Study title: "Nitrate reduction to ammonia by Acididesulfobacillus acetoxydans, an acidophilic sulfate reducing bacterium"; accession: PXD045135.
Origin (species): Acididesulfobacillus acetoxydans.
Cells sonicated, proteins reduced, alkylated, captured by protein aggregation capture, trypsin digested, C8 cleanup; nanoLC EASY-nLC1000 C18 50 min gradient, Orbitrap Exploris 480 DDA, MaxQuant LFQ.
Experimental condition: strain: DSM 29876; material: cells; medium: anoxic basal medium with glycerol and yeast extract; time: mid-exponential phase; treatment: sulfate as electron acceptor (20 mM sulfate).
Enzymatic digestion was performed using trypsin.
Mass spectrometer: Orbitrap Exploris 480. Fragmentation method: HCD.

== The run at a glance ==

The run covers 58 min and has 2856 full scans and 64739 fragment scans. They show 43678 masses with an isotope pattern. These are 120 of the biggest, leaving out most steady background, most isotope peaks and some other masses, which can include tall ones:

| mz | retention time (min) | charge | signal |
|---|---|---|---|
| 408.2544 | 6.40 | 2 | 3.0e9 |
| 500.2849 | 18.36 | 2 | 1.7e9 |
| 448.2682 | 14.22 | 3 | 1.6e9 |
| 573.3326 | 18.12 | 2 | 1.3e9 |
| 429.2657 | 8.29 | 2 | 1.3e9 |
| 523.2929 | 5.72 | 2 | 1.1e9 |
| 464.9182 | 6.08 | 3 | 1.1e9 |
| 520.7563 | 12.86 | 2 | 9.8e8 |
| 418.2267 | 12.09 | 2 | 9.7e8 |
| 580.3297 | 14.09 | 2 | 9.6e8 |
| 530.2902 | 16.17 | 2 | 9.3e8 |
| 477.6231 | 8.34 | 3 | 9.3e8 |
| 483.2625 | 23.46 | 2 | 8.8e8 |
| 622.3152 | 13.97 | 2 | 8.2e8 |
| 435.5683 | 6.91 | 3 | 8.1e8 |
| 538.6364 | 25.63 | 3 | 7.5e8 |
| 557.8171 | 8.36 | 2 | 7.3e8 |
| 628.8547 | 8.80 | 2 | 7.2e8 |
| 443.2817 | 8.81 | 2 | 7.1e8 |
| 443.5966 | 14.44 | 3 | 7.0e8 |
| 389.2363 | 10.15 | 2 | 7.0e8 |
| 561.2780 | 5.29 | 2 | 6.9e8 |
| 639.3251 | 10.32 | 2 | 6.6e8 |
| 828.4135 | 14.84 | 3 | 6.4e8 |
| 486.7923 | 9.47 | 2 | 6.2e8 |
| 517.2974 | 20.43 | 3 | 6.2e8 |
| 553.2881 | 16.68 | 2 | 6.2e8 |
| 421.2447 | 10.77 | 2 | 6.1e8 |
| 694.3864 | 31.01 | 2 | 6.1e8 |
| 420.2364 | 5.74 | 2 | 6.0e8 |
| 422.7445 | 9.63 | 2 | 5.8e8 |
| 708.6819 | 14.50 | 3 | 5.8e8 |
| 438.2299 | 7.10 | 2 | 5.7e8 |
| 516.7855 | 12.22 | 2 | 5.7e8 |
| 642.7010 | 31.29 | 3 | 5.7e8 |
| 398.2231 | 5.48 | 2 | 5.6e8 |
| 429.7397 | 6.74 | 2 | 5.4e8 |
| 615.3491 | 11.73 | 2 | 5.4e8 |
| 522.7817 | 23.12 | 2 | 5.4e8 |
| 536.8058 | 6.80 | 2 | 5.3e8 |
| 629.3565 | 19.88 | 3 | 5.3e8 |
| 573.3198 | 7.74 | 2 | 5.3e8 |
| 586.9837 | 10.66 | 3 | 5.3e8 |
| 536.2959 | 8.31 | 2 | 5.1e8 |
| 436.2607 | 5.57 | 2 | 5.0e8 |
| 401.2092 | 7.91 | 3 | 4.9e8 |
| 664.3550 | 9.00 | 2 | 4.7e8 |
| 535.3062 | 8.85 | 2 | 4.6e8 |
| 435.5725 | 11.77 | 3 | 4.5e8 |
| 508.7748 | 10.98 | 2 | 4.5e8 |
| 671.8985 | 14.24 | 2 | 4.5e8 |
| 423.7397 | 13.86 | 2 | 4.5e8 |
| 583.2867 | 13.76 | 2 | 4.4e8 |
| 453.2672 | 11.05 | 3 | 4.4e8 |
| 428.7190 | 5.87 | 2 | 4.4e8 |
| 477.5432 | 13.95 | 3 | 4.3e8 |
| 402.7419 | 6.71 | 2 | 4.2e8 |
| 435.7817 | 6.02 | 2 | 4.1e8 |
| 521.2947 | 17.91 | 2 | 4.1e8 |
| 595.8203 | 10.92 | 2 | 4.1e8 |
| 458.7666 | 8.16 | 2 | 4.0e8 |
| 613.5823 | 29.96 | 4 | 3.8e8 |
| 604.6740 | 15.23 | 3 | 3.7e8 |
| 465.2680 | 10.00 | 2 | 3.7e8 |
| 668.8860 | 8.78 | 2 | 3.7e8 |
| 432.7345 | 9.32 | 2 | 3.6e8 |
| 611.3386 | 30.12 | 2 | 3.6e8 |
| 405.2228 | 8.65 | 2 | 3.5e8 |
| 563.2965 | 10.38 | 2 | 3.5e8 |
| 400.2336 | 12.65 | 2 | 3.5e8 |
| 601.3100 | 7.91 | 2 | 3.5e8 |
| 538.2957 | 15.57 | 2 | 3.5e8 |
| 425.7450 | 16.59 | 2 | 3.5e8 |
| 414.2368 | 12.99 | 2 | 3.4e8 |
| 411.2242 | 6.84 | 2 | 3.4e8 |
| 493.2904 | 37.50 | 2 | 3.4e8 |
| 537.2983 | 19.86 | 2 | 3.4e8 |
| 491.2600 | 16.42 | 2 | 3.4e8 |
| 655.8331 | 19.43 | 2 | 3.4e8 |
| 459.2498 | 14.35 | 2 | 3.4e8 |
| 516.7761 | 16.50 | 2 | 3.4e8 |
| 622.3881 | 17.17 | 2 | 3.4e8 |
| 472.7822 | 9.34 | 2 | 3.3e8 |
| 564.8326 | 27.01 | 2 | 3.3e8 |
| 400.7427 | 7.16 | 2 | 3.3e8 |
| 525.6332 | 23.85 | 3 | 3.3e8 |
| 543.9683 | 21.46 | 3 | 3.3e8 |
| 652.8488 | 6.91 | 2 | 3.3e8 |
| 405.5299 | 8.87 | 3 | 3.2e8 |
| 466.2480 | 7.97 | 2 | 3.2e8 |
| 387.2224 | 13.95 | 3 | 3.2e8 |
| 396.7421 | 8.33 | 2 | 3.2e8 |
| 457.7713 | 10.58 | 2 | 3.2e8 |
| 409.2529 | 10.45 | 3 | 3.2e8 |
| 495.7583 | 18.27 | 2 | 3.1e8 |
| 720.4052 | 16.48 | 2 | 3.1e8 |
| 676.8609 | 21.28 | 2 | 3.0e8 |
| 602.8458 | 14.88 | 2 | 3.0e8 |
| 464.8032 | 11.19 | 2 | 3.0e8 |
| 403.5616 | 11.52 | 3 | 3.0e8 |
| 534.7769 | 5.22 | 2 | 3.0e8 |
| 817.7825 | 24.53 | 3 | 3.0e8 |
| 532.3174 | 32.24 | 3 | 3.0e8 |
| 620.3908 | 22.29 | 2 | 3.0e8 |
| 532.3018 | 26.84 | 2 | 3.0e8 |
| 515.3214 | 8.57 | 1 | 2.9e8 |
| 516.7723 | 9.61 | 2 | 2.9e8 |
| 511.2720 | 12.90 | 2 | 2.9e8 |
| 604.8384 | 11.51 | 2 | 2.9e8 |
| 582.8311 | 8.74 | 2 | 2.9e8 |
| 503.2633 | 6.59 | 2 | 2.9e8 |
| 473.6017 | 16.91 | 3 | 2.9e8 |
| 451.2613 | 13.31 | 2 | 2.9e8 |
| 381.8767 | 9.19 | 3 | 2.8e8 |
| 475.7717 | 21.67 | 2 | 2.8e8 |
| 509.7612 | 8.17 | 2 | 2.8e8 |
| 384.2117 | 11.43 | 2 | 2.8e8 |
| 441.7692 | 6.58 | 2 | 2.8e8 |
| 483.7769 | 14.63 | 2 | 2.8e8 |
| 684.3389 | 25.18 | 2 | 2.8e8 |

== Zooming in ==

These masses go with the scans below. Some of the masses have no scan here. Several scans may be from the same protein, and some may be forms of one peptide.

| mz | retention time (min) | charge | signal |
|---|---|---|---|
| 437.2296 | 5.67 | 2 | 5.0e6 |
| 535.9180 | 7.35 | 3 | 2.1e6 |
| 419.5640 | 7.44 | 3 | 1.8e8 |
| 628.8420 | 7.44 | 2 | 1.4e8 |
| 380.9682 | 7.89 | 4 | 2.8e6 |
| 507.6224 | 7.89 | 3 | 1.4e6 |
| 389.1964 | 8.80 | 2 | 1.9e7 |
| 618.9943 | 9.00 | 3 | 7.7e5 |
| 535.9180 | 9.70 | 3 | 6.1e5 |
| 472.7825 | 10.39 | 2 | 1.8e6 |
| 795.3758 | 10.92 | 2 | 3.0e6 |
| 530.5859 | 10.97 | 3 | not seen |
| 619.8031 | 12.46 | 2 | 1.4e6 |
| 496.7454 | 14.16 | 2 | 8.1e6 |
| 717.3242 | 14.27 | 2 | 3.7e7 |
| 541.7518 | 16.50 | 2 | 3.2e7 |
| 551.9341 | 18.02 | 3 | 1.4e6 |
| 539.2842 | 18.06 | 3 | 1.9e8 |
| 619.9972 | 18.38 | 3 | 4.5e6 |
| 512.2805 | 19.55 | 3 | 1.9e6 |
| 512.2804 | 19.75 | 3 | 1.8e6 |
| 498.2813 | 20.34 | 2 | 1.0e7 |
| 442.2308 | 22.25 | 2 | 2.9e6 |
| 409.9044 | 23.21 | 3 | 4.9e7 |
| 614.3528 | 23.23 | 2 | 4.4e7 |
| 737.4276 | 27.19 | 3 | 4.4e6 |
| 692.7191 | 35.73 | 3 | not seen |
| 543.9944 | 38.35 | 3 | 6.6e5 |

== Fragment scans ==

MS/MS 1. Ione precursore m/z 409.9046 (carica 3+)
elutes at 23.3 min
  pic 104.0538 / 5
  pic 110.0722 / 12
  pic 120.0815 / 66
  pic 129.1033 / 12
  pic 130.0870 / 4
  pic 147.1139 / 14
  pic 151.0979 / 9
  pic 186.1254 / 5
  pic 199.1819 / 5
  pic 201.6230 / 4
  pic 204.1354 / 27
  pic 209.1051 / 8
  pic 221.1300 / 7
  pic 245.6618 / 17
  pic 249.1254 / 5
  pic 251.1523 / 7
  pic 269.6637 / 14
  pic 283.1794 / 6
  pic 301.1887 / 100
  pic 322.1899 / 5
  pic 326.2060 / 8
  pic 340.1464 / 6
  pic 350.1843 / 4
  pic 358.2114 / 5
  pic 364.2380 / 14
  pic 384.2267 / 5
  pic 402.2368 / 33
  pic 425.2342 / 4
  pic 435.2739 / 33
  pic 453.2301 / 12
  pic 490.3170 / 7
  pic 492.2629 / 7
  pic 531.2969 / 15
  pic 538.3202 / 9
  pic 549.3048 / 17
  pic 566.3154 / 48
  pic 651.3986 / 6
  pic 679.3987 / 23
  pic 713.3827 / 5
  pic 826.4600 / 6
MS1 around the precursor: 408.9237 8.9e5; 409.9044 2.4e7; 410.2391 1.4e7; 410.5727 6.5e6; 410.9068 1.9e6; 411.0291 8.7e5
Labelled peaks: y1 +K 147.1139; y2 +G 204.1354; y3 +P 301.1887; y3 2+ 151.0979; y4 +T 402.2368; y4 2+ 201.6230; y5 +F 549.3048; b3 +LLH 364.2380; b4 +A 435.2739; b5 +M 566.3154; b6 +I 679.3987; y1-H2O 129.1033; y1-NH3 130.0870; y2-H2O 186.1254; y3-H2O 283.1794; y4-H2O 384.2267; y5-H2O 531.2969; y9-H2O 2+ 492.2629; a2 199.1819; a5 538.3202; internal-HA 209.1051; internal-FT-CO 221.1300; internal-FT 249.1254; internal-LH 251.1523; internal-LHA 322.1899; internal-HAM 340.1464; internal-LHAM 453.2301; Imm-M 104.0538; Imm-H 110.0722; Imm-F 120.0815
Interpretation: LLHAMIFTPGK
Est. probability: 99%

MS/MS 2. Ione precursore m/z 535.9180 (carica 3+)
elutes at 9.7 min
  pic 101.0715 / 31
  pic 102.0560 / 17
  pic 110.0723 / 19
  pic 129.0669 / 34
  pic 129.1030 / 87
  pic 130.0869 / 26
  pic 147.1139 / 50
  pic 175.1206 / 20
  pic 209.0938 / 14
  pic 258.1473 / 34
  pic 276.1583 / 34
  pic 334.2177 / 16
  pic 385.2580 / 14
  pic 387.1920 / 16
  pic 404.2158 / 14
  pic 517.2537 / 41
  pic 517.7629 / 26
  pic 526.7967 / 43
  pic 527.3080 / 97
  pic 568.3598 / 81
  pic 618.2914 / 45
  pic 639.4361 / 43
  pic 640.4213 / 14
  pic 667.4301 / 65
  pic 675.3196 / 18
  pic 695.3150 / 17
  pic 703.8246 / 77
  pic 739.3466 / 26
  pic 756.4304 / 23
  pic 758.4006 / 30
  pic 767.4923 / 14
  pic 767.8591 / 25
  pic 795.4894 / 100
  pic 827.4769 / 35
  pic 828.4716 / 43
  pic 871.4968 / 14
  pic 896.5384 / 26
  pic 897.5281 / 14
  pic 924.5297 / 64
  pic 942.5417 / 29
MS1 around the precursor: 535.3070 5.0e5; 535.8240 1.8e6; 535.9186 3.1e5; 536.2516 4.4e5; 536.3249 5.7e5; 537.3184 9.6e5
Labelled peaks: y1 +R 175.1206; y10 2+ 618.2914; y11 2+ +N 675.3196; y12 2+ +G 703.8246; y13 2+ +A 739.3466; y14 2+ +G 767.8591; b2 +AG 129.0669; y12-NH3 2+ 695.3150; a2 101.0715
Interpretation: AGAGNWNM[+15.9949]NGTQGRR
Est. probability: 85%
Another precursor seems to contribute: RLLANVQEK [z=2] - y1 147.1139; y2 276.1583; y3 404.2158; b5 568.3598; b6 667.4301; b7 795.4894; b8 924.5297

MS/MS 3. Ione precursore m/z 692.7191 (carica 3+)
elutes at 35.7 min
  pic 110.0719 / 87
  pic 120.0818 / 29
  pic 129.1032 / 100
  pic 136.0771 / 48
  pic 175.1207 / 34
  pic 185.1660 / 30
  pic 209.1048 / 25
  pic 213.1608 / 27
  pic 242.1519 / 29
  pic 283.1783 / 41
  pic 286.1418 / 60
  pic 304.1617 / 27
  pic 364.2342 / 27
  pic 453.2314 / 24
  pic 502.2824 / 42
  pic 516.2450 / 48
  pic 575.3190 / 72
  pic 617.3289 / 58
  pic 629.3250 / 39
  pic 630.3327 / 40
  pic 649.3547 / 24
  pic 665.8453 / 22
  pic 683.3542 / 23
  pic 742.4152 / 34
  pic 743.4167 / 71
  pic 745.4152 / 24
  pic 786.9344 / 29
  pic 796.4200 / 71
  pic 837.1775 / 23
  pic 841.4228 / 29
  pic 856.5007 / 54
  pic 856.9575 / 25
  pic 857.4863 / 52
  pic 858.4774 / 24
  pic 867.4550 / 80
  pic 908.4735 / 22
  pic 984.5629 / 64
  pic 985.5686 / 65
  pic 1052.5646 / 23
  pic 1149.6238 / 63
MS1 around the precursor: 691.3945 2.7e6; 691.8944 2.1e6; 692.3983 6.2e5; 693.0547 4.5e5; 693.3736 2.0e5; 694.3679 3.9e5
Compared with scan 1, the neutral mass is about 848.44 Da heavier. Recurring here: that scan's b3. Shifted by that mass, divided by the ion's charge: that scan's y2 to 1052.5646 (y9 here), y3 to 1149.6238 (y10 here), y3 2+ to 575.3190 (y10 2+ here).
Labelled peaks: y1 +R 175.1207; y4 +PVM 502.2824; y5 +F 649.3547; y6 +F 796.4200; y7 +A 867.4550; y9 +GK 1052.5646; y10 +P 1149.6238; y10 2+ 575.3190; y15 2+ 856.9575; b3 +LLH 364.2342; y11-NH3 2+ 617.3289; internal-PGK 283.1783; internal-LHAM 453.2314; Imm-H 110.0719; Imm-F 120.0818
Interpretation: LLHAMIFTPGKAFFPVMR
Est. probability: 90%
Another precursor seems to contribute: ADVIQILLPDER [z=2] - b3 286.1418; y2 304.1617; y4 516.2450; y5 629.3250; y6 742.4152

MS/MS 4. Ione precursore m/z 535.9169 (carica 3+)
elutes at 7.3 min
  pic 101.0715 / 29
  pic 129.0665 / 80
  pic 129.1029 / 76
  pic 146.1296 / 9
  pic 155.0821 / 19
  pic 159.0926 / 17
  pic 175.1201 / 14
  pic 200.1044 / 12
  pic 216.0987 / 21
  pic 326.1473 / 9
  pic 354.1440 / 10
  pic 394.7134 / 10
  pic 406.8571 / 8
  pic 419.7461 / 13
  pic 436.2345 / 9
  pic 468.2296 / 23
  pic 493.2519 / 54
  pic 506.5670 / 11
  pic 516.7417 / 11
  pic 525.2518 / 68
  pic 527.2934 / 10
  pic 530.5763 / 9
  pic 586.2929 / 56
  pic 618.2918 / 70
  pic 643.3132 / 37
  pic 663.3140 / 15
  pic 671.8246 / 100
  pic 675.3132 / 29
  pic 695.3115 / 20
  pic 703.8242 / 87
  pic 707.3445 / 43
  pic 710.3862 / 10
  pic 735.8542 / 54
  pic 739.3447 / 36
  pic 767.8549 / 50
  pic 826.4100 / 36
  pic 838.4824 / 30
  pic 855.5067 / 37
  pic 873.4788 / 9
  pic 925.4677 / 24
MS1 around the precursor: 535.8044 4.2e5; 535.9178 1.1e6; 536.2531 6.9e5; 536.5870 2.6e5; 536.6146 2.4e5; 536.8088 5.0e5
The same precursor as scan 2, but 2 min earlier. The peaks in common include that scan's b2, y1, y10 2+, y11 2+, y12 2+, y13 2+ and y14 2+.
Labelled peaks: y1 +R 175.1201; y7 2+ 394.7134; y8 2+ +M[+15.9949] 468.2296; y9 2+ +N 525.2518; y10 2+ +W 618.2918; y11 2+ +N 675.3132; y12 2+ +G 703.8242; y13 2+ +A 739.3447; y14 2+ +G 767.8549; b2 +AG 129.0665; b3 +A 200.1044; y9-CH4SO 2+ 493.2519; y9-NH3 2+ 516.7417; y10-CH4SO 2+ 586.2929; y11-CH4SO 2+ 643.3132; y12-CH4SO 2+ 671.8246; y12-NH3 2+ 695.3115; y13-CH4SO 2+ 707.3445; y14-CH4SO 2+ 735.8542; b5-NH3 354.1440; a2 101.0715; Imm-W 159.0926
Interpretation: AGAGNWNM[+15.9949]NGTQGRR
Est. probability: 99%

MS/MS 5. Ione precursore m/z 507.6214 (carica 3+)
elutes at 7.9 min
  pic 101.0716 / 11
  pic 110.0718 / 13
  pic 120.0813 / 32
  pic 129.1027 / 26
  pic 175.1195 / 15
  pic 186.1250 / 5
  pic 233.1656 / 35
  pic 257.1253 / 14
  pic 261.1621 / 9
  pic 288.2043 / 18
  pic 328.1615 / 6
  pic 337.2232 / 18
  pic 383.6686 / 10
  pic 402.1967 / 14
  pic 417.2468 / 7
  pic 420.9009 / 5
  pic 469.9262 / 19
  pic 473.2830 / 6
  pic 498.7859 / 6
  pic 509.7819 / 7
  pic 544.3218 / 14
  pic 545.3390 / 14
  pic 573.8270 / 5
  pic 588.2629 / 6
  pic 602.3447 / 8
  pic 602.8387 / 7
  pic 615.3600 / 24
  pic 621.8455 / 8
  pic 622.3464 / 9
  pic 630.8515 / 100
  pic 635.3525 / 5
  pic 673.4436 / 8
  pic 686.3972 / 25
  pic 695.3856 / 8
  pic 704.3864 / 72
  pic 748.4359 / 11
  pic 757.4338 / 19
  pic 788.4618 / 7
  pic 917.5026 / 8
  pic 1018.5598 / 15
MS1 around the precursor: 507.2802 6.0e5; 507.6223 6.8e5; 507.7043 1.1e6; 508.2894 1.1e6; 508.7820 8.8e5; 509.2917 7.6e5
Labelled peaks: y1 +R 175.1195; y2 +I 288.2043; y3 +E 417.2468; y4 +K 545.3390; y5 +K 673.4436; y5 2+ 337.2232; y6 +D 788.4618; y7 +E 917.5026; y8 +T 1018.5598; y8 2+ 509.7819; y9 2+ +K 573.8270; y10 2+ +G 602.3447; y11 2+ +G 630.8515; y11 3+ 420.9009; y12 2+ +F 704.3864; y12 3+ 469.9262; b2 +LF 261.1621; y11-H2O 2+ 621.8455; y11-NH3 2+ 622.3464; y12-H2O 2+ 695.3856; a2 233.1656; internal-GK 186.1250; Imm-F 120.0813
Interpretation: LFGGKTEDKKEIR
Est. probability: 99%

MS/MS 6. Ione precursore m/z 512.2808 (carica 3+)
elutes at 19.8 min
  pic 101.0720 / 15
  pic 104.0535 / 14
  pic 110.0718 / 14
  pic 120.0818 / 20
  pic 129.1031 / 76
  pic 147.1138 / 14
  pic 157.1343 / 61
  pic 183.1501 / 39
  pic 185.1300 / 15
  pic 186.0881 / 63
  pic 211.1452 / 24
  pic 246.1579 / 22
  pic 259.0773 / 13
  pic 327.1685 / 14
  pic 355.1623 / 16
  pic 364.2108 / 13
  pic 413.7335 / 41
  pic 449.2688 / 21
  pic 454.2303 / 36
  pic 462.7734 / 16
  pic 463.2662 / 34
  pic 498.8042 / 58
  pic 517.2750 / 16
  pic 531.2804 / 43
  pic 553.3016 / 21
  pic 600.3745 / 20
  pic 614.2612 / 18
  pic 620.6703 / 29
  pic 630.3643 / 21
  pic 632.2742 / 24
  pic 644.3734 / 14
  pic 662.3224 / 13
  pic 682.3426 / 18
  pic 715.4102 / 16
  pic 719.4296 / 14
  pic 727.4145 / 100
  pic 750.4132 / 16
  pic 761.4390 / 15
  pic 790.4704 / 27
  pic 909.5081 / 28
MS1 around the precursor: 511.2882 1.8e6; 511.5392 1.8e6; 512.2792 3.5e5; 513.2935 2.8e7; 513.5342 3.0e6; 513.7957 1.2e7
Labelled peaks: y1 +K 147.1138; y6 719.4296; y7 +A 790.4704; y11 2+ 630.3643; b5 632.2742; y1-H2O 129.1031; y5-H2O 600.3745; b2-NH3 259.0773; b5-H2O 614.2612; a1 101.0720; Imm-M 104.0535
Interpretation: QM[+15.9949]LDQIATTLKEK
Est. probability: 90%

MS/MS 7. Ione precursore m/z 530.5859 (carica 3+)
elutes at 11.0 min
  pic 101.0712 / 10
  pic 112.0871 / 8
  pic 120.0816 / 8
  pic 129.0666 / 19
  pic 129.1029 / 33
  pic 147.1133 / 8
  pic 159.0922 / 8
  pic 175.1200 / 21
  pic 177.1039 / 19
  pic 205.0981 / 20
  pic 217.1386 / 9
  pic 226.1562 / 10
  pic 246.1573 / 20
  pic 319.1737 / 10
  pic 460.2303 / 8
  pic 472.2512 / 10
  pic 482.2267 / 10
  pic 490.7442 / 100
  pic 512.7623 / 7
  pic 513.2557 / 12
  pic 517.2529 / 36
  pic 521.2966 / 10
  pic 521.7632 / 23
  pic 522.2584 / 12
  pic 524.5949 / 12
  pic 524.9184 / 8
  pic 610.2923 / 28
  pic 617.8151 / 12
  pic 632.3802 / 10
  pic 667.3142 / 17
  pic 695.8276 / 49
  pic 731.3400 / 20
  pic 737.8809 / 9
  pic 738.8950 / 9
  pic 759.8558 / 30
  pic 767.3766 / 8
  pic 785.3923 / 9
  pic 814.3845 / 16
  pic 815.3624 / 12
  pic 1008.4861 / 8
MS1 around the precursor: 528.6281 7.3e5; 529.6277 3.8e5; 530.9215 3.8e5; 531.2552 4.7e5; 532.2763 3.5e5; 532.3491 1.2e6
Against scan 4, the neutral mass is about 15.99 Da lighter. The peaks in common include that scan's b2 and y1. Shifted by that mass, divided by the ion's charge: that scan's y8 2+ to 460.2303, y9 2+ to 517.2529, y10 2+ to 610.2923, y11 2+ to 667.3142, y12 2+ to 695.8276.
Labelled peaks: y1 +R 175.1200; y8 2+ 460.2303; y9 2+ +N 517.2529; y10 2+ +W 610.2923; y11 2+ +N 667.3142; y12 2+ +G 695.8276; y13 2+ +A 731.3400; y14 2+ +G 759.8558; b2 +AG 129.0666; a2 101.0712; Imm-R-NH3 112.0871; Imm-W 159.0922
Interpretation: AGAGNWNMNGTQGRR
Est. probability: 99%

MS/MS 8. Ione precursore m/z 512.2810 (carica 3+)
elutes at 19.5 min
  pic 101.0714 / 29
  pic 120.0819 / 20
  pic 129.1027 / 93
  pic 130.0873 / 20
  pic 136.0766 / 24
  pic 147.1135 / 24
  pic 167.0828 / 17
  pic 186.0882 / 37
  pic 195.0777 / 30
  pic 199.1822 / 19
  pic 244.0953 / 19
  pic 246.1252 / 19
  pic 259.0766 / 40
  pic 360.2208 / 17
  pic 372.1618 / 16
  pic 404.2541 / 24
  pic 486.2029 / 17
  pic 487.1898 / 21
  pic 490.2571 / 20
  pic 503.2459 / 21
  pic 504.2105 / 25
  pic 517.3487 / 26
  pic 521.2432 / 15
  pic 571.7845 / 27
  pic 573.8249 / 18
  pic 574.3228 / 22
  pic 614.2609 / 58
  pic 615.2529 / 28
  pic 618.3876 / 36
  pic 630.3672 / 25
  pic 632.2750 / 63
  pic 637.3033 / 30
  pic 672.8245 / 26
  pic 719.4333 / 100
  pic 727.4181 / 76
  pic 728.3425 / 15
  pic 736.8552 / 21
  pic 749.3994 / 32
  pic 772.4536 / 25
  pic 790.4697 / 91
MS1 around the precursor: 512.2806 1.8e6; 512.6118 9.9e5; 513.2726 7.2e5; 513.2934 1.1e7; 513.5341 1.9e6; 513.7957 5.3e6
Same precursor as scan 6 and at about the same time. Recurring here: that scan's b5, y1, y6, y7 and y11 2+.
Labelled peaks: y1 +K 147.1135; y3 +KE 404.2541; y5 +TL 618.3876; y6 +T 719.4333; y6 2+ 360.2208; y7 +A 790.4697; y10 2+ +DQI 573.8249; y11 2+ +L 630.3672; b4 504.2105; b5 +Q 632.2750; y1-H2O 129.1027; y1-NH3 130.0873; y7-H2O 772.4536; b2-NH3 259.0766; b3-NH3 372.1618; b4-H2O 486.2029; b4-NH3 487.1898; b5-H2O 614.2609; b5-NH3 615.2529; a1 101.0714; internal-DQ 244.0953; y10 2+ iso1 574.3228
Interpretation: QM[+15.9949]LDQIATTLKEK
Est. probability: 99%

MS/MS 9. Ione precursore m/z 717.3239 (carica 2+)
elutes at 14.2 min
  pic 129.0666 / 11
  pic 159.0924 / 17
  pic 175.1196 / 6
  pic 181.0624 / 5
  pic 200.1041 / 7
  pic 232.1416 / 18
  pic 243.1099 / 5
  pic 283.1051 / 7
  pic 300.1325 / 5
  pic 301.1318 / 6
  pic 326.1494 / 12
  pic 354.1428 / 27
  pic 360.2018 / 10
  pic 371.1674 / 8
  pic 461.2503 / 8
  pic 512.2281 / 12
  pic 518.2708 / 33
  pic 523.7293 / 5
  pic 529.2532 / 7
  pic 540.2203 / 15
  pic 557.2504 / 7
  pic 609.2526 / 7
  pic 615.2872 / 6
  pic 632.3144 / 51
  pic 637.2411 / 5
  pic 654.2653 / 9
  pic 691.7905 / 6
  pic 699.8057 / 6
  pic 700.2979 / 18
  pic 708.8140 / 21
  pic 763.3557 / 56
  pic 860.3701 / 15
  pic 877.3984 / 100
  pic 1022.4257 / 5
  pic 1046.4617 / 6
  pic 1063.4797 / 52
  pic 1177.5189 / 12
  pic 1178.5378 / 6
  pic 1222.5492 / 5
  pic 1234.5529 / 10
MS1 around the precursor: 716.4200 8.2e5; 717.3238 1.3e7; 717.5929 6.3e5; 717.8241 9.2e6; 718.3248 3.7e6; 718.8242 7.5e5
Relative to scan 4, the neutral mass is about 172.10 Da lighter. Recurring here: scan 4's b2, b3 and y1.
Labelled peaks: y1 +R 175.1196; y2 +G 232.1416; y3 +Q 360.2018; y4 +T 461.2503; y5 +G 518.2708; y6 +N 632.3144; y7 +M 763.3557; y8 +N 877.3984; y9 +W 1063.4797; y10 +N 1177.5189; y11 +G 1234.5529; b2 +AG 129.0666; b3 +A 200.1041; b5 +GN 371.1674; b6 +W 557.2504; y6-NH3 615.2872; y8-NH3 860.3701; y9-NH3 1046.4617; y9-NH3 2+ 523.7293; b5-NH3 354.1428; b6-NH3 540.2203; b7-NH3 654.2653; a6 529.2532; parent-NH3 2+ 708.8140; internal-AGN 243.1099; internal-GAGN 300.1325; internal-NW 301.1318; Imm-W 159.0924
Interpretation: AGAGNWNMNGTQGR
Est. probability: 99%

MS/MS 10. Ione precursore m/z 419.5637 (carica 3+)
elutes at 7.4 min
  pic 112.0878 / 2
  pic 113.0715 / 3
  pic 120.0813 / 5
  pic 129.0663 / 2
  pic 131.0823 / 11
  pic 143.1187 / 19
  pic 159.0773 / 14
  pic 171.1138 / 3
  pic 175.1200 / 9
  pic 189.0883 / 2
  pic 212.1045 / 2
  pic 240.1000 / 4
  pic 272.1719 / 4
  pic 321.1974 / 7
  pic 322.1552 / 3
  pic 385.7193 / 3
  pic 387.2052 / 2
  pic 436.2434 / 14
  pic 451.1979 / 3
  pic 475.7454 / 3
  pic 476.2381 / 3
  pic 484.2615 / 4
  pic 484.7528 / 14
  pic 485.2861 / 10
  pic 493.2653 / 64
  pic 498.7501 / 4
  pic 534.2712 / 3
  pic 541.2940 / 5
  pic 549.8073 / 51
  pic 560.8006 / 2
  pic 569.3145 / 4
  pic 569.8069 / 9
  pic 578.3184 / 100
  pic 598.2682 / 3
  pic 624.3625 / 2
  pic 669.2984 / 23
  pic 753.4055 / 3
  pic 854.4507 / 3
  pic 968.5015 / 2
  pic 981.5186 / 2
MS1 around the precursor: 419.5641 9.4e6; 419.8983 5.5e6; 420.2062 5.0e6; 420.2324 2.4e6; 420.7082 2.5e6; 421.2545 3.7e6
Labelled peaks: y1 +R 175.1200; y4 +PVN 485.2861; y5 2+ +R 321.1974; y6 2+ +E 385.7193; y7 2+ +T 436.2434; y8 2+ +N 493.2653; y9 2+ +L 549.8073; y10 2+ +G 578.3184; b2 +TG 159.0773; y5-NH3 624.3625; y6-NH3 753.4055; y7-NH3 854.4507; y8-NH3 968.5015; y8-H2O 2+ 484.2615; y8-NH3 2+ 484.7528; y9-NH3 2+ 541.2940; y10-H2O 2+ 569.3145; y10-NH3 2+ 569.8069; a2 131.0823; internal-GL-CO 143.1187; internal-GL 171.1138; Imm-R-NH3 112.0878
Interpretation: TGLNTERPVNR
Est. probability: 99%

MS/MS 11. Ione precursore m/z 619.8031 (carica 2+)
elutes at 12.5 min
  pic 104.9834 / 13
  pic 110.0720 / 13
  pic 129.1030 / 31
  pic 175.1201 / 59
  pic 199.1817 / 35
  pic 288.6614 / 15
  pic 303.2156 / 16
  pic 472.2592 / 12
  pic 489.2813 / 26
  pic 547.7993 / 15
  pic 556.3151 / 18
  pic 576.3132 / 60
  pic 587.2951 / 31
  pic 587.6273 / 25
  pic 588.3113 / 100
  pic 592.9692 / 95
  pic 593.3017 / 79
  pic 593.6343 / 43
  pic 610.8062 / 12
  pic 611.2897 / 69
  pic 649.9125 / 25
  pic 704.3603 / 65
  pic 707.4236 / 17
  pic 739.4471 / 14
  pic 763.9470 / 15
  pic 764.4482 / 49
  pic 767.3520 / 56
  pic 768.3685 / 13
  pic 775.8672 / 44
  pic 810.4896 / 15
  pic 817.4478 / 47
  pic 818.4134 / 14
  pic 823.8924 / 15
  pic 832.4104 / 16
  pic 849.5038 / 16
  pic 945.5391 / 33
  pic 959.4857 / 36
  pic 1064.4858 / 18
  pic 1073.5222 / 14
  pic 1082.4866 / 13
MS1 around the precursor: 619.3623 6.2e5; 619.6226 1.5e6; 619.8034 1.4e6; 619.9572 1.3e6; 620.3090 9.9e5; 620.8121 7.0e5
Labelled peaks: y1 +R 175.1201; y4 +PAE 472.2592; b7 767.3520; b10 +PAE 1064.4858; parent-NH3 2+ 611.2897
Interpretation: REGGGYFPAER
Est. probability: 90%

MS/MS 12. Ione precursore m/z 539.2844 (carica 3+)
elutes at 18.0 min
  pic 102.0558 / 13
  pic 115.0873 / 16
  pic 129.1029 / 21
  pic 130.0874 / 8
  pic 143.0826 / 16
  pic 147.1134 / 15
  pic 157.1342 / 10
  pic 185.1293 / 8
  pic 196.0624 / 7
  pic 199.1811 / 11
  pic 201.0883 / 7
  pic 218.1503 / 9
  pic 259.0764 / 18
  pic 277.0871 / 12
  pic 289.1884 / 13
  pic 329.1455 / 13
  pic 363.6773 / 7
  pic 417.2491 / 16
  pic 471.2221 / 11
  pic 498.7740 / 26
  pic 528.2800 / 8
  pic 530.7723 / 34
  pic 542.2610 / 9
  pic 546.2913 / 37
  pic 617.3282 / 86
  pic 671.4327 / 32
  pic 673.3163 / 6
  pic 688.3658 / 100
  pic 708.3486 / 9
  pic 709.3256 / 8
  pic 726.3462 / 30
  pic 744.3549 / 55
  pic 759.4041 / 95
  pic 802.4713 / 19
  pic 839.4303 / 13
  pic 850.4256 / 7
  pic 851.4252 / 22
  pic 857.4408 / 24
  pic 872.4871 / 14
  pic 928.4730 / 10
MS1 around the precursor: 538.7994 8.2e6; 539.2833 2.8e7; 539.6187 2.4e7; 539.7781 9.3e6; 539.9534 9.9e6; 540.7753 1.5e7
Labelled peaks: y1 +K 147.1134; y2 +A 218.1503; y3 +A 289.1884; y4 +Q 417.2491; y5 +E 546.2913; y6 +A 617.3282; y7 +A 688.3658; y8 +A 759.4041; y9 +L 872.4871; b6 673.3163; b7 +A 744.3549; b8 +L 857.4408; b9 +A 928.4730; y1-H2O 129.1029; y1-NH3 130.0874; y5-H2O 528.2800; b7-H2O 726.3462; b7-H2O 2+ 363.6773; b8-H2O 839.4303; a1 102.0558; internal-AA-CO 115.0873; internal-AA 143.0826; internal-AL-CO 157.1342; internal-AL 185.1293; internal-AE 201.0883; internal-AQE 329.1455
Interpretation: EKAQESALAAAEQAAK
Est. probability: 99%

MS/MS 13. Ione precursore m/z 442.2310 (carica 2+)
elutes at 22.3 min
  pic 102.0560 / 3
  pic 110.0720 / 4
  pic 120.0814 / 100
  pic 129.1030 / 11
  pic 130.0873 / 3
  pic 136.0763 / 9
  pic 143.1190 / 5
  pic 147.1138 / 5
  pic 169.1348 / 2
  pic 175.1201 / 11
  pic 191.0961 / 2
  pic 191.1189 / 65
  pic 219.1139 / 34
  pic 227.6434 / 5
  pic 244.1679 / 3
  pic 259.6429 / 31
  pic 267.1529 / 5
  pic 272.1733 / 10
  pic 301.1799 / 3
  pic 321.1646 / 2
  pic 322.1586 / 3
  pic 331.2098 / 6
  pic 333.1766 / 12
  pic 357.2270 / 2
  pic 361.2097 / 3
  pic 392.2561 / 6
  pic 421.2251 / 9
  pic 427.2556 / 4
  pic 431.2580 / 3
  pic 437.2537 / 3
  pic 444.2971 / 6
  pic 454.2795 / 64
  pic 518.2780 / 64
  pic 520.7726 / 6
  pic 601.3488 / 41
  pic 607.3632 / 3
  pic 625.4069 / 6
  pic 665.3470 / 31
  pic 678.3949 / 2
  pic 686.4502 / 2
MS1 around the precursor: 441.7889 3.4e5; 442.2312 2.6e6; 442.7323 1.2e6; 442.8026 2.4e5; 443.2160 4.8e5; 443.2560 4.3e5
Labelled peaks: y1 +R 175.1201; y2 +M[+15.9949] 322.1586; y3 +V 421.2251; y4 +P 518.2780; y4 2+ 259.6429; y5 +F 665.3470; y5 2+ 333.1766; b2 +AF 219.1139; y3-CH4SO 357.2270; y4-CH4SO 454.2795; y4-CH4SO 2+ 227.6434; y5-CH4SO 601.3488; y5-CH4SO 2+ 301.1799; a2 191.1189; Imm-F 120.0814
Interpretation: AFFPVM[+15.9949]R
Est. probability: 99%

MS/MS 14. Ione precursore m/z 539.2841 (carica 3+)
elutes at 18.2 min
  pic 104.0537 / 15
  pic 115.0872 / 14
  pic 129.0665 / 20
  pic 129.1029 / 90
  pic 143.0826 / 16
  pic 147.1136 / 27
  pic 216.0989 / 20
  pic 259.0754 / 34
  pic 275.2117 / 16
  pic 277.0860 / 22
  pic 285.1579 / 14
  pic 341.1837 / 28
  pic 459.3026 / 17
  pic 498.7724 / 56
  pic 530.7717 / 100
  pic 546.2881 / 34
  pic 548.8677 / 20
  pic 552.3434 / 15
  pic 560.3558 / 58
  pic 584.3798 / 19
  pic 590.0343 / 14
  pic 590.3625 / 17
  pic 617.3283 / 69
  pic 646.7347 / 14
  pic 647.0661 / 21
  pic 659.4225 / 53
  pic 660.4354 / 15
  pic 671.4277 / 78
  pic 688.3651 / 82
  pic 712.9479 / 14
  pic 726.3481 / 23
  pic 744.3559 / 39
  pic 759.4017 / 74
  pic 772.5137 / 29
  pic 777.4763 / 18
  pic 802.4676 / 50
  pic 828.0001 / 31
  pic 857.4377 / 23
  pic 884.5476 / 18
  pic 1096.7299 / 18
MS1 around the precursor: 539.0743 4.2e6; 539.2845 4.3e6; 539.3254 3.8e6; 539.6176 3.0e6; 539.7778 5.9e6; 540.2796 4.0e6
Same precursor as scan 12 and at about the same time. The peaks in common include that scan's b7, b8, y1, y5, y6, y7 and y8.
Labelled peaks: y1 +K 147.1136; y5 546.2881; y6 +A 617.3283; y7 +A 688.3651; y8 +A 759.4017; b7 744.3559; b8 +L 857.4377; y1-H2O 129.1029; b7-H2O 726.3481
Interpretation: EKAQESALAAAEQAAK
Est. probability: 90%
Another precursor seems to contribute: TNGLLTEEKAPVKLVTVGRK [z=4] - b2 216.0989; y4 459.3026; y5 560.3558; y6 659.4225; y10 1096.7299

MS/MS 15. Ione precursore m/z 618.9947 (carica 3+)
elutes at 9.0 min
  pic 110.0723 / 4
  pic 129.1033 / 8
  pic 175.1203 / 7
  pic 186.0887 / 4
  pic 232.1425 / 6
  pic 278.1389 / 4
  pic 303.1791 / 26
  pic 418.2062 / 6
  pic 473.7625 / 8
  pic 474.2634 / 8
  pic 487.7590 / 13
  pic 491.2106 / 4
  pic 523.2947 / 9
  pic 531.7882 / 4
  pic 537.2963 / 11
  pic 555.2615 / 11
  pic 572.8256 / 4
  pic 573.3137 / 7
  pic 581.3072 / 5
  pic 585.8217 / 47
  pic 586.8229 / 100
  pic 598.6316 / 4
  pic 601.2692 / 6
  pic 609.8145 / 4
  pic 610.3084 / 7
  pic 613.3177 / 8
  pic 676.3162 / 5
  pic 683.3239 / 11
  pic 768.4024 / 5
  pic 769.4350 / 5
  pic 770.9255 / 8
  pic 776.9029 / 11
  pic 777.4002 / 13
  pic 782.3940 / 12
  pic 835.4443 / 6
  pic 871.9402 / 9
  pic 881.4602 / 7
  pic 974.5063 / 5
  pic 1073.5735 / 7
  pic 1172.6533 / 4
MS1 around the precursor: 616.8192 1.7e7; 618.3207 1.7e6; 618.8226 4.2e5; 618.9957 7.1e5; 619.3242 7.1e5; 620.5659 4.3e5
Labelled peaks: y1 +R 175.1203; y2 +Q 303.1791; y3 +D 418.2062; y4 +H 555.2615; y4 2+ 278.1389; y5 +Q 683.3239; y6 +V 782.3940; y7 +V 881.4602; y12 2+ 770.9255; y13 2+ +E 835.4443; b3 +GGA 186.0887; b9 974.5063; b9 2+ 487.7590; b10 +V 1073.5735; b10 2+ 537.2963; b11 +V 1172.6533; b11 2+ 586.8229; b14 2+ +QHD 776.9029; parent-NH3 3+ 613.3177; Imm-H 110.0723; b14 2+ iso1 777.4002
Interpretation: GGAEKERFVVVQHDQR
Est. probability: 99%

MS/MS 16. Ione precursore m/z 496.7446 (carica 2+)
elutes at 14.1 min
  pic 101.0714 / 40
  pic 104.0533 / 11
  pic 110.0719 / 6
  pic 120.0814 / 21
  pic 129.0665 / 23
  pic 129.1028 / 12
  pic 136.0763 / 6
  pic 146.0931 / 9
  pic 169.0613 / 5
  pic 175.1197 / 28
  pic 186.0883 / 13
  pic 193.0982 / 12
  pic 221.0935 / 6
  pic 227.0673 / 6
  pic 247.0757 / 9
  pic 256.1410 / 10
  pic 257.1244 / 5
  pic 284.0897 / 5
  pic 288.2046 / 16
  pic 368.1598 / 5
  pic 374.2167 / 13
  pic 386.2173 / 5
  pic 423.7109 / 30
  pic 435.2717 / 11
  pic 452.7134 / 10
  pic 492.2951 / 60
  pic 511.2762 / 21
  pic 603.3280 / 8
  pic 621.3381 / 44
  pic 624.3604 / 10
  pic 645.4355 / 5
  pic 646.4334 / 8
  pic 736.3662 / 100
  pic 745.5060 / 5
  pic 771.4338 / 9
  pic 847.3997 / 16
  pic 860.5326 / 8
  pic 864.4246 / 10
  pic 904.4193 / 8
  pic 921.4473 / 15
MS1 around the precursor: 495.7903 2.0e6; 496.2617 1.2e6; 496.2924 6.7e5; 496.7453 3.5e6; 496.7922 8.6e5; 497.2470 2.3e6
Labelled peaks: y1 +R 175.1197; y2 +I 288.2046; y3 +F 435.2717; y4 +G 492.2951; y5 +E 621.3381; y6 +D 736.3662; y7 +Q 864.4246; y8 +G 921.4473; b2 +AG 129.0665; b3 +Q 257.1244; y5-H2O 603.3280; y7-NH3 847.3997; y7-H2O 2+ 423.7109; y8-NH3 904.4193; y8-NH3 2+ 452.7134; a2 101.0714; internal-GQ 186.0883; Imm-F 120.0814
Interpretation: AGQDEGFIR
Est. probability: 99%
Another precursor seems to contribute: GYFLHAGAR [z=2] - b2 221.0935; b3 368.1598; y4 374.2167; y5 511.2762; y6 624.3604; y7 771.4338

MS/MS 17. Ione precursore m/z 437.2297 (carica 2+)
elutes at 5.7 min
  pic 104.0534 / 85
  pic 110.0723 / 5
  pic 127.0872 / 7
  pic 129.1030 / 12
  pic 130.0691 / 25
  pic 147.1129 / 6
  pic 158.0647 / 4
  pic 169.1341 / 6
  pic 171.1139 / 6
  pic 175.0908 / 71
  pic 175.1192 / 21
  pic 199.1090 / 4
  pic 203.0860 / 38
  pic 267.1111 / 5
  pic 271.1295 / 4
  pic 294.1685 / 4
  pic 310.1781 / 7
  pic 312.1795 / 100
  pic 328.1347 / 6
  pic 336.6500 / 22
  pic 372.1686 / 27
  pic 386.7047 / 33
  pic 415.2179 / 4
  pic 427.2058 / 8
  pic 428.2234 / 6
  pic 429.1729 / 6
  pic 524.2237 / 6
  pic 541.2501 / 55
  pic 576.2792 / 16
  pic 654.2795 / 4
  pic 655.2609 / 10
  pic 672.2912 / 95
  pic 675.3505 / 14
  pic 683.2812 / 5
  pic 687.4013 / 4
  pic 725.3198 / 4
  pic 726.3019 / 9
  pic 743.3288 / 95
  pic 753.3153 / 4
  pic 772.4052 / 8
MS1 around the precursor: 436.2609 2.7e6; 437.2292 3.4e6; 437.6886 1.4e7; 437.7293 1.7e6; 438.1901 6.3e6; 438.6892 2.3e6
Labelled peaks: y1 +K 147.1129; y2 +Y 310.1781; y4 +HE 576.2792; y5 +V 675.3505; y6 +P 772.4052; y6 2+ 386.7047; b2 +TP 199.1090; y1-H2O 129.1030; a2 171.1139; parent-H2O 2+ 428.2234; Imm-H 110.0723
Interpretation: TPVHEYK
Est. probability: 90%
Another precursor seems to contribute: MAMNDHR [z=2] - y1 175.1192; b2 203.0860; y2 312.1795; y3 427.2058; y4 541.2501; y5 672.2912; y6 743.3288

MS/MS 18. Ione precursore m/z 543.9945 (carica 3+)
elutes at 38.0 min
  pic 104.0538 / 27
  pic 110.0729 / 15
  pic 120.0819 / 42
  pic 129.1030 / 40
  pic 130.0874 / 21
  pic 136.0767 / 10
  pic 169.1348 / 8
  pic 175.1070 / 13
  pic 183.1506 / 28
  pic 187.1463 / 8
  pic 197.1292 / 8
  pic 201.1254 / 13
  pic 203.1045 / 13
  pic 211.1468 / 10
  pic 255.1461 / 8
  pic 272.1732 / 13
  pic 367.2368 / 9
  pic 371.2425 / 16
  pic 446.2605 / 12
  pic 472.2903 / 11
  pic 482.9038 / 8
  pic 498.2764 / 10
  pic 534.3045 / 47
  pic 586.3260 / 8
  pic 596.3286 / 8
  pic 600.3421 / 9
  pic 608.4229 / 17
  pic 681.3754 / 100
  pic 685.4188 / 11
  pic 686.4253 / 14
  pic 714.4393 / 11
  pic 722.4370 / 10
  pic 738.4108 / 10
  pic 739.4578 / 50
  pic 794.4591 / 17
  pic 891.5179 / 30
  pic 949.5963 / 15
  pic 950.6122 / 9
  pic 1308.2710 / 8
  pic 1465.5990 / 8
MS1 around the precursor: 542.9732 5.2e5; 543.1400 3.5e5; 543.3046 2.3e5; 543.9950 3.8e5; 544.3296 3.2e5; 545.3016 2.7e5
Labelled peaks: y2 +PR 272.1732; y3 +V 371.2425; y4 +Y 534.3045; y5 +F 681.3754; y6 +I 794.4591; y7 +P 891.5179; y7 2+ 446.2605; b7 739.4578; b9 +PI 949.5963; y2-NH3 255.1461; b4-NH3 2+ 211.1468; b7-NH3 722.4370; internal-PV-CO 169.1348; internal-PV 197.1292; internal-PVLG 367.2368; internal-PVLGM 498.2764; Imm-M 104.0538; Imm-F 120.0819; Imm-Y 136.0767
Interpretation: KLPVLGMPIFYVPR
Est. probability: 99%

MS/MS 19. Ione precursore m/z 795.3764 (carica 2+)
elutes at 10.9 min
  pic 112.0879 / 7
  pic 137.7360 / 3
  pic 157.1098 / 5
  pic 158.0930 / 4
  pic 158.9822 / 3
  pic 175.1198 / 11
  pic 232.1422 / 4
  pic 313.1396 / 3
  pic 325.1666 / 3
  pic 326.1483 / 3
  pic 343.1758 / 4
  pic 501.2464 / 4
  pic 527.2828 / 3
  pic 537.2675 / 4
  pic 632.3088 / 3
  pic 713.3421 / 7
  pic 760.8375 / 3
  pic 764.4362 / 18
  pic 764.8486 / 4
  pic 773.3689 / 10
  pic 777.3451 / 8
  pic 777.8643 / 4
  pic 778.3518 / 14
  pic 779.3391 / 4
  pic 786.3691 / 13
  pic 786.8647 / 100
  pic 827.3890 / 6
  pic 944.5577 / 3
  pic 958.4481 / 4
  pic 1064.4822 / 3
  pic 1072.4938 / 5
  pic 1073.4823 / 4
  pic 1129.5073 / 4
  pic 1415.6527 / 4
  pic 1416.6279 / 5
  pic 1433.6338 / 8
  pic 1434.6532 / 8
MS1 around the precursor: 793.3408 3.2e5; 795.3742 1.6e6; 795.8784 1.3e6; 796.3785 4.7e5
Compared with scan 9, the neutral mass is about 156.11 Da heavier. Recurring here: scan 9's y1, y2 and y6. Shifted by that mass: scan 9's b6 to 713.3421 (b7 here).
Labelled peaks: y1 +R 175.1198; y2 +G 232.1422; y6 632.3088; y14 1433.6338; b7 713.3421; b8 +N 827.3890; b9 +M 958.4481; b10 +N 1072.4938; b11 +G 1129.5073; y1-H2O 157.1098; y1-NH3 158.0930; y3-NH3 343.1758; y5-NH3 501.2464; y14-NH3 1416.6279; parent-H2O 2+ 786.3691; parent-NH3 2+ 786.8647; Imm-R-NH3 112.0879
Interpretation: RAGAGNWNMNGTQGR
Est. probability: 99%

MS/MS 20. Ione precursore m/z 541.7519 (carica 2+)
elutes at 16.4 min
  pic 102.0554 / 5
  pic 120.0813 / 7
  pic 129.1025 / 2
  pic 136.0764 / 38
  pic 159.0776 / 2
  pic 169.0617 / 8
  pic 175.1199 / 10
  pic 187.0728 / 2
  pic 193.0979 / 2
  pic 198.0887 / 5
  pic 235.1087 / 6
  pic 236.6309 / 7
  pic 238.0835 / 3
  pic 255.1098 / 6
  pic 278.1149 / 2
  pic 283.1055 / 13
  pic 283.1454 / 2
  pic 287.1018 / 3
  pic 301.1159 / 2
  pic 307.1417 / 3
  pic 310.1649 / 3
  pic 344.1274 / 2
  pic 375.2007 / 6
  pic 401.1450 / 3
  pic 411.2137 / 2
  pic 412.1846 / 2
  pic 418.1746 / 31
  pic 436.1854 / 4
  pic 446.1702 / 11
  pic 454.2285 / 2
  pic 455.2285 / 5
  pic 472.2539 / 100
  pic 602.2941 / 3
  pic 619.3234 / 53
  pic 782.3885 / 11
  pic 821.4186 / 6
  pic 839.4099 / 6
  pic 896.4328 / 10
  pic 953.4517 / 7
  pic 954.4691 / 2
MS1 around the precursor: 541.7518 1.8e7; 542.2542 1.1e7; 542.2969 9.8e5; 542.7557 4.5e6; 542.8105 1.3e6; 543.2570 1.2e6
Labelled peaks: y1 +R 175.1199; y3 +AE 375.2007; y4 +P 472.2539; y5 +F 619.3234; y5 2+ 310.1649; y6 +Y 782.3885; y7 +G 839.4099; y8 +G 896.4328; y9 +G 953.4517; b2 +EG 187.0728; b4 +GG 301.1159; y4-NH3 455.2285; y5-NH3 602.2941; b2-H2O 169.0617; b4-H2O 283.1055; b5-H2O 446.1702; a1 102.0554; a2 159.0776; internal-GGY 278.1149; Imm-F 120.0813; Imm-Y 136.0764
Interpretation: EGGGYFPAER
Est. probability: 99%

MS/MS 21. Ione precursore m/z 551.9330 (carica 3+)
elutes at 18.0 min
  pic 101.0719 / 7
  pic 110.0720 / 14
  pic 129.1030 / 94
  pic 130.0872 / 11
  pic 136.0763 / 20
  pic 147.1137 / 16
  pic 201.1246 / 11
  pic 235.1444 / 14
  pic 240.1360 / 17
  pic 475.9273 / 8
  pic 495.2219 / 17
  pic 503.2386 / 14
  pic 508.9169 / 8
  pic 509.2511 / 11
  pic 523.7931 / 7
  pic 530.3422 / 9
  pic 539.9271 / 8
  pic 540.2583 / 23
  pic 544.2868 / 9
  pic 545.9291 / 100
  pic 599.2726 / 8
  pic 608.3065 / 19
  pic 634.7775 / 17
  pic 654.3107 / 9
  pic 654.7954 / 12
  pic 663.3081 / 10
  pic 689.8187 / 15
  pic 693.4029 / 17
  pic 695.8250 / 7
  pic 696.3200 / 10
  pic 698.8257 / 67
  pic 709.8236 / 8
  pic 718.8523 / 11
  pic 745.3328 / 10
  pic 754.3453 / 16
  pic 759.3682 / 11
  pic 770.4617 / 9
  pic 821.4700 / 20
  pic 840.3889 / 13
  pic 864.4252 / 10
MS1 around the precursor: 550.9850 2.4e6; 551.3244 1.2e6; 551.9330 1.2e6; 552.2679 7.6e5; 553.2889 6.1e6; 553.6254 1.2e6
Labelled peaks: y1 +K 147.1137; y12 2+ 599.2726; y13 2+ +Q 663.3081; y14 2+ +A 698.8257; y15 3+ +K 508.9169; b15 2+ 754.3453; y1-H2O 129.1030; y1-NH3 130.0872; y2-NH3 201.1246; y13-NH3 2+ 654.7954; y14-H2O 2+ 689.8187; b2-H2O 240.1360; b14-H2O 2+ 709.8236; b15-H2O 2+ 745.3328; parent-H2O 3+ 545.9291; Imm-Q 101.0719; y15 3+ iso1 509.2511
Interpretation: EKAQESALAAAEQAAK with a calcium ion in place of two protons (+37.947 Da) (unlocalised)
Est. probability: 30%

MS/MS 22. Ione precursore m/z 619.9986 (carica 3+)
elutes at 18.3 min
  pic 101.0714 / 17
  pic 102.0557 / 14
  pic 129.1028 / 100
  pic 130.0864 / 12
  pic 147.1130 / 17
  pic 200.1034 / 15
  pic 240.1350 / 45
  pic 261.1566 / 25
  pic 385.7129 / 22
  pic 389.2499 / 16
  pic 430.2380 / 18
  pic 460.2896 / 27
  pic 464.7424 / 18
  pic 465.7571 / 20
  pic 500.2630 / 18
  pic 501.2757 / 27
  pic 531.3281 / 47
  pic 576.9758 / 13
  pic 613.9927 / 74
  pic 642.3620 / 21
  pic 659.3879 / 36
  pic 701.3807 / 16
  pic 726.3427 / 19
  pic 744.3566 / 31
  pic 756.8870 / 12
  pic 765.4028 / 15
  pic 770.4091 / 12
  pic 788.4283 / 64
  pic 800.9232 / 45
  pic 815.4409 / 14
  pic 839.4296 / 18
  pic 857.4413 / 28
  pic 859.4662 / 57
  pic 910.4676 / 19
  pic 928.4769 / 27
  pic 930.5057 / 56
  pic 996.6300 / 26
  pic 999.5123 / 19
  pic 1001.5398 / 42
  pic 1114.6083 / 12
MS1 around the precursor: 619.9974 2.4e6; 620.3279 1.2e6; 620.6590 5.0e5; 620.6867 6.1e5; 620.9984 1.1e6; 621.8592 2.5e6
Against scan 12, the neutral mass is about 242.14 Da heavier. Recurring here: scan 12's b7, b8, b9 and y1. Moved by the same mass: that scan's y2 to 460.2896 (y5 here), y3 to 531.3281 (y6 here), y4 to 659.3879 (y7 here), y5 to 788.4283 (y8 here), y6 to 859.4662 (y9 here).
Labelled peaks: y1 +K 147.1130; y3 +GG 261.1566; y4 +K 389.2499; y5 +A 460.2896; y6 +A 531.3281; y7 +Q 659.3879; y8 +E 788.4283; y9 +A 859.4662; y9 2+ 430.2380; y10 +A 930.5057; y10 2+ 465.7571; y11 +A 1001.5398; y11 2+ 501.2757; y15 2+ 701.3807; y16 2+ +Q 765.4028; y17 2+ +A 800.9232; b7 744.3566; b8 +L 857.4413; b9 +A 928.4769; b9 2+ 464.7424; b10 +A 999.5123; b10 2+ 500.2630; y1-H2O 129.1028; y1-NH3 130.0864; y7-NH3 642.3620; y8-H2O 770.4091; y8-H2O 2+ 385.7129; y16-NH3 2+ 756.8870; b2-H2O 240.1350; b7-H2O 726.3427; b8-H2O 839.4296; b9-H2O 910.4676; a1 102.0557; parent-H2O 3+ 613.9927; internal-AQ 200.1034; Imm-Q 101.0714
Interpretation: EKAQESALAAAEQAAKGGK
Est. probability: 99%

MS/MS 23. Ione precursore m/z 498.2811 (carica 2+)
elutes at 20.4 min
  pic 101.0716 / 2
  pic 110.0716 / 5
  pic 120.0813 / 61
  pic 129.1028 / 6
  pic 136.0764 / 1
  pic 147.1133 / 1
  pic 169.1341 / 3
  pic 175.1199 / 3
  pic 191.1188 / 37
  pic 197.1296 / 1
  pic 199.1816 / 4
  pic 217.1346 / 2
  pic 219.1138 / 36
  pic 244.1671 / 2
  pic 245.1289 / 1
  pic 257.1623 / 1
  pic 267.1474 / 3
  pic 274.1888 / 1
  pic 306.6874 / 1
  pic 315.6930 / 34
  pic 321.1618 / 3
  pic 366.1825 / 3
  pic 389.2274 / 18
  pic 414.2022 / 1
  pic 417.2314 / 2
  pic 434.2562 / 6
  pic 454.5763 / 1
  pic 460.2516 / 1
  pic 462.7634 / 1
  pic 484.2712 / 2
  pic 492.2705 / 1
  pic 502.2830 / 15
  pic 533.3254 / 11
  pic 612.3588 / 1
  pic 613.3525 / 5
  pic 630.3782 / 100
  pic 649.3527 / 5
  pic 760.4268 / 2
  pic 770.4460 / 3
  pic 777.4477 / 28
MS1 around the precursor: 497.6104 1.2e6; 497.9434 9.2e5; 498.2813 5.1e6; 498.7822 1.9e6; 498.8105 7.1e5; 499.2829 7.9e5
Compared with scan 13, the neutral mass is about 112.10 Da heavier. The peaks in common include scan 13's b2. Moved by the same mass, divided by the ion's charge: scan 13's y2 to 434.2562 (y3 here), y3 to 533.3254 (y4 here), y4 to 630.3782 (y5 here), y4 2+ to 315.6930 (y5 2+ here), y5 to 777.4477 (y6 here).
Labelled peaks: y1 +K 147.1133; y3 +MR 434.2562; y4 +V 533.3254; y5 +P 630.3782; y5 2+ 315.6930; y6 +F 777.4477; y6 2+ 389.2274; y7 2+ +F 462.7634; b2 +AF 219.1138; b3 +F 366.1825; y1-H2O 129.1028; y3-NH3 417.2314; y5-NH3 613.3525; y6-NH3 760.4268; a2 191.1188; internal-PV-CO 169.1341; internal-PV 197.1296; internal-FP-CO 217.1346; internal-FP 245.1289; internal-PVMR 484.2712; Imm-F 120.0813
Interpretation: AFFPVMRK
Est. probability: 99%

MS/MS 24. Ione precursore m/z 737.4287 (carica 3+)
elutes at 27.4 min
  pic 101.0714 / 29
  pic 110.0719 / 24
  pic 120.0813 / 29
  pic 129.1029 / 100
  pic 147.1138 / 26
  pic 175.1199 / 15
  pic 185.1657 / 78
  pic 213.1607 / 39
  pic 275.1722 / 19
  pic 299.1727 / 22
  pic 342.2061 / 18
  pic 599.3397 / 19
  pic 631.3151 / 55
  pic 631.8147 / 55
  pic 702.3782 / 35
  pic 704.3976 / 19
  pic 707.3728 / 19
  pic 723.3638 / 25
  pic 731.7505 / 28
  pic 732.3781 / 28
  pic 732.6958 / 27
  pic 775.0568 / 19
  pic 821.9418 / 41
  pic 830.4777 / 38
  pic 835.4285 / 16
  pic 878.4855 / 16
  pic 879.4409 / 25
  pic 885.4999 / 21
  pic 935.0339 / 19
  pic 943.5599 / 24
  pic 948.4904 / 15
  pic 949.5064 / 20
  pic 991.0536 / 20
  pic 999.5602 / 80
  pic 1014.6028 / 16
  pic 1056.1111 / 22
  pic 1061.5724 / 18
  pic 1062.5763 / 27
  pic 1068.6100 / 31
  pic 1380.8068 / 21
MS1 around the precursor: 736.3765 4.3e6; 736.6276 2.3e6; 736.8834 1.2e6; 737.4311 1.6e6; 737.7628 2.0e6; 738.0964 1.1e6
Labelled peaks: y1 +K 147.1138; y3 +GA 275.1722; y7 702.3782; y8 +K 830.4777; y9 +L 943.5599; y10 +A 1014.6028; y17 2+ 885.4999; y18 2+ +V 935.0339; y19 2+ +E 999.5602; y20 2+ +L 1056.1111; y20 3+ 704.3976; b2 +VL 213.1607; b3 +E 342.2061; b10 1068.6100; b13 +QAL 1380.8068; y1-H2O 129.1029; y19-NH3 2+ 991.0536; a2 185.1657; parent-NH3 3+ 731.7505; internal-QGI 299.1727; Imm-Q 101.0714
Interpretation: VLEVARTGLEQALKEQGIGAK
Est. probability: 99%

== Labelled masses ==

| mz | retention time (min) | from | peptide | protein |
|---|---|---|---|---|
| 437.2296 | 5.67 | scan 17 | TPVHEYK | CRISPR type III-associated RAMP protein Cmr6 (A0A8S0X0X0) |
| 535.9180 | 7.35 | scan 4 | AGAGNWNM[+15.9949]NGTQGRR | CRISPR type III-associated RAMP protein Cmr6 (A0A8S0X0X0) |
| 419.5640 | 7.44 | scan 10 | TGLNTERPVNR | Methylenetetrahydrofolate reductase (A0A8S0X389) |
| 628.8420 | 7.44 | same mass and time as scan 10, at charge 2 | TGLNTERPVNR | Methylenetetrahydrofolate reductase (A0A8S0X389) |
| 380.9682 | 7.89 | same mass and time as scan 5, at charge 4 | LFGGKTEDKKEIR | CRISPR type III-associated RAMP protein Cmr6 (A0A8S0X0X0) |
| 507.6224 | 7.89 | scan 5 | LFGGKTEDKKEIR | CRISPR type III-associated RAMP protein Cmr6 (A0A8S0X0X0) |
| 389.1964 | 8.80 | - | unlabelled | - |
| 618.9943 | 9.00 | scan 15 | GGAEKERFVVVQHDQR | CRISPR type III-associated RAMP protein Cmr6 (A0A8S0X0X0) |
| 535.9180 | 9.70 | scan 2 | AGAGNWNM[+15.9949]NGTQGRR | CRISPR type III-associated RAMP protein Cmr6 (A0A8S0X0X0) |
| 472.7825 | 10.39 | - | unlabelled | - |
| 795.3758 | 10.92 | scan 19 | RAGAGNWNMNGTQGR | CRISPR type III-associated RAMP protein Cmr6 (A0A8S0X0X0) |
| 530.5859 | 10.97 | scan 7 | AGAGNWNMNGTQGRR | CRISPR type III-associated RAMP protein Cmr6 (A0A8S0X0X0) |
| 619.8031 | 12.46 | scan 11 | REGGGYFPAER | CRISPR type III-associated RAMP protein Cmr6 (A0A8S0X0X0) |
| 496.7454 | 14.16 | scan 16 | AGQDEGFIR | CRISPR type III-associated RAMP protein Cmr6 (A0A8S0X0X0) |
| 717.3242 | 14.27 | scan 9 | AGAGNWNMNGTQGR | CRISPR type III-associated RAMP protein Cmr6 (A0A8S0X0X0) |
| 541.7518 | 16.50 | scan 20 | EGGGYFPAER | CRISPR type III-associated RAMP protein Cmr6 (A0A8S0X0X0) |
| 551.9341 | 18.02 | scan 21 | EKAQESALAAAEQAAK and a calcium ion in place of two protons (+37.947 Da), position not fixed by the fragments (only a guess) | Methylenetetrahydrofolate reductase (A0A8S0X389), if the peptide is right |
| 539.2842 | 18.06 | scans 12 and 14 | EKAQESALAAAEQAAK | Methylenetetrahydrofolate reductase (A0A8S0X389) |
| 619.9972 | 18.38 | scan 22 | EKAQESALAAAEQAAKGGK | Methylenetetrahydrofolate reductase (A0A8S0X389) |
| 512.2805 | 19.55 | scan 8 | QM[+15.9949]LDQIATTLKEK | ABC transporter, solute-binding protein (A0A8S0Y4U6) |
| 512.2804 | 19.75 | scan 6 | QM[+15.9949]LDQIATTLKEK | ABC transporter, solute-binding protein (A0A8S0Y4U6) |
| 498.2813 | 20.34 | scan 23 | AFFPVMRK | Methylenetetrahydrofolate reductase (A0A8S0X389) |
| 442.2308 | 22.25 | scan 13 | AFFPVM[+15.9949]R | Methylenetetrahydrofolate reductase (A0A8S0X389) |
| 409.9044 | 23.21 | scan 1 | LLHAMIFTPGK | Methylenetetrahydrofolate reductase (A0A8S0X389) |
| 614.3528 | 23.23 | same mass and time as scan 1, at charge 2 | LLHAMIFTPGK | Methylenetetrahydrofolate reductase (A0A8S0X389) |
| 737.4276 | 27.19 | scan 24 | VLEVARTGLEQALKEQGIGAK | CRISPR type III-associated RAMP protein Cmr6 (A0A8S0X0X0) |
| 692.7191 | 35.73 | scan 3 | LLHAMIFTPGKAFFPVMR | Methylenetetrahydrofolate reductase (A0A8S0X389) |
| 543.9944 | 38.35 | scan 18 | KLPVLGMPIFYVPR | FemABX peptidyl transferase family profile (A0A8S0Y1P3) |

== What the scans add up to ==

- Scans 1, 3, 10, 12, 13, 14, 22 and 23: 7 peptides of Methylenetetrahydrofolate reductase (DEACI_0514, A0A8S0X389). These scans cover residues 29-47, 339-349 and 367-385 of its 517 residues. Scan 21 may belong here too.
- Scans 2, 4, 5, 7, 9, 11, 15, 16, 17, 19, 20 and 24: 10 peptides of CRISPR type III-associated RAMP protein Cmr6 (DEACI_0428, A0A8S0X0X0). These scans cover residues 76-82, 109-134, 174-189, 314-335 and 416-436 of its 445 residues.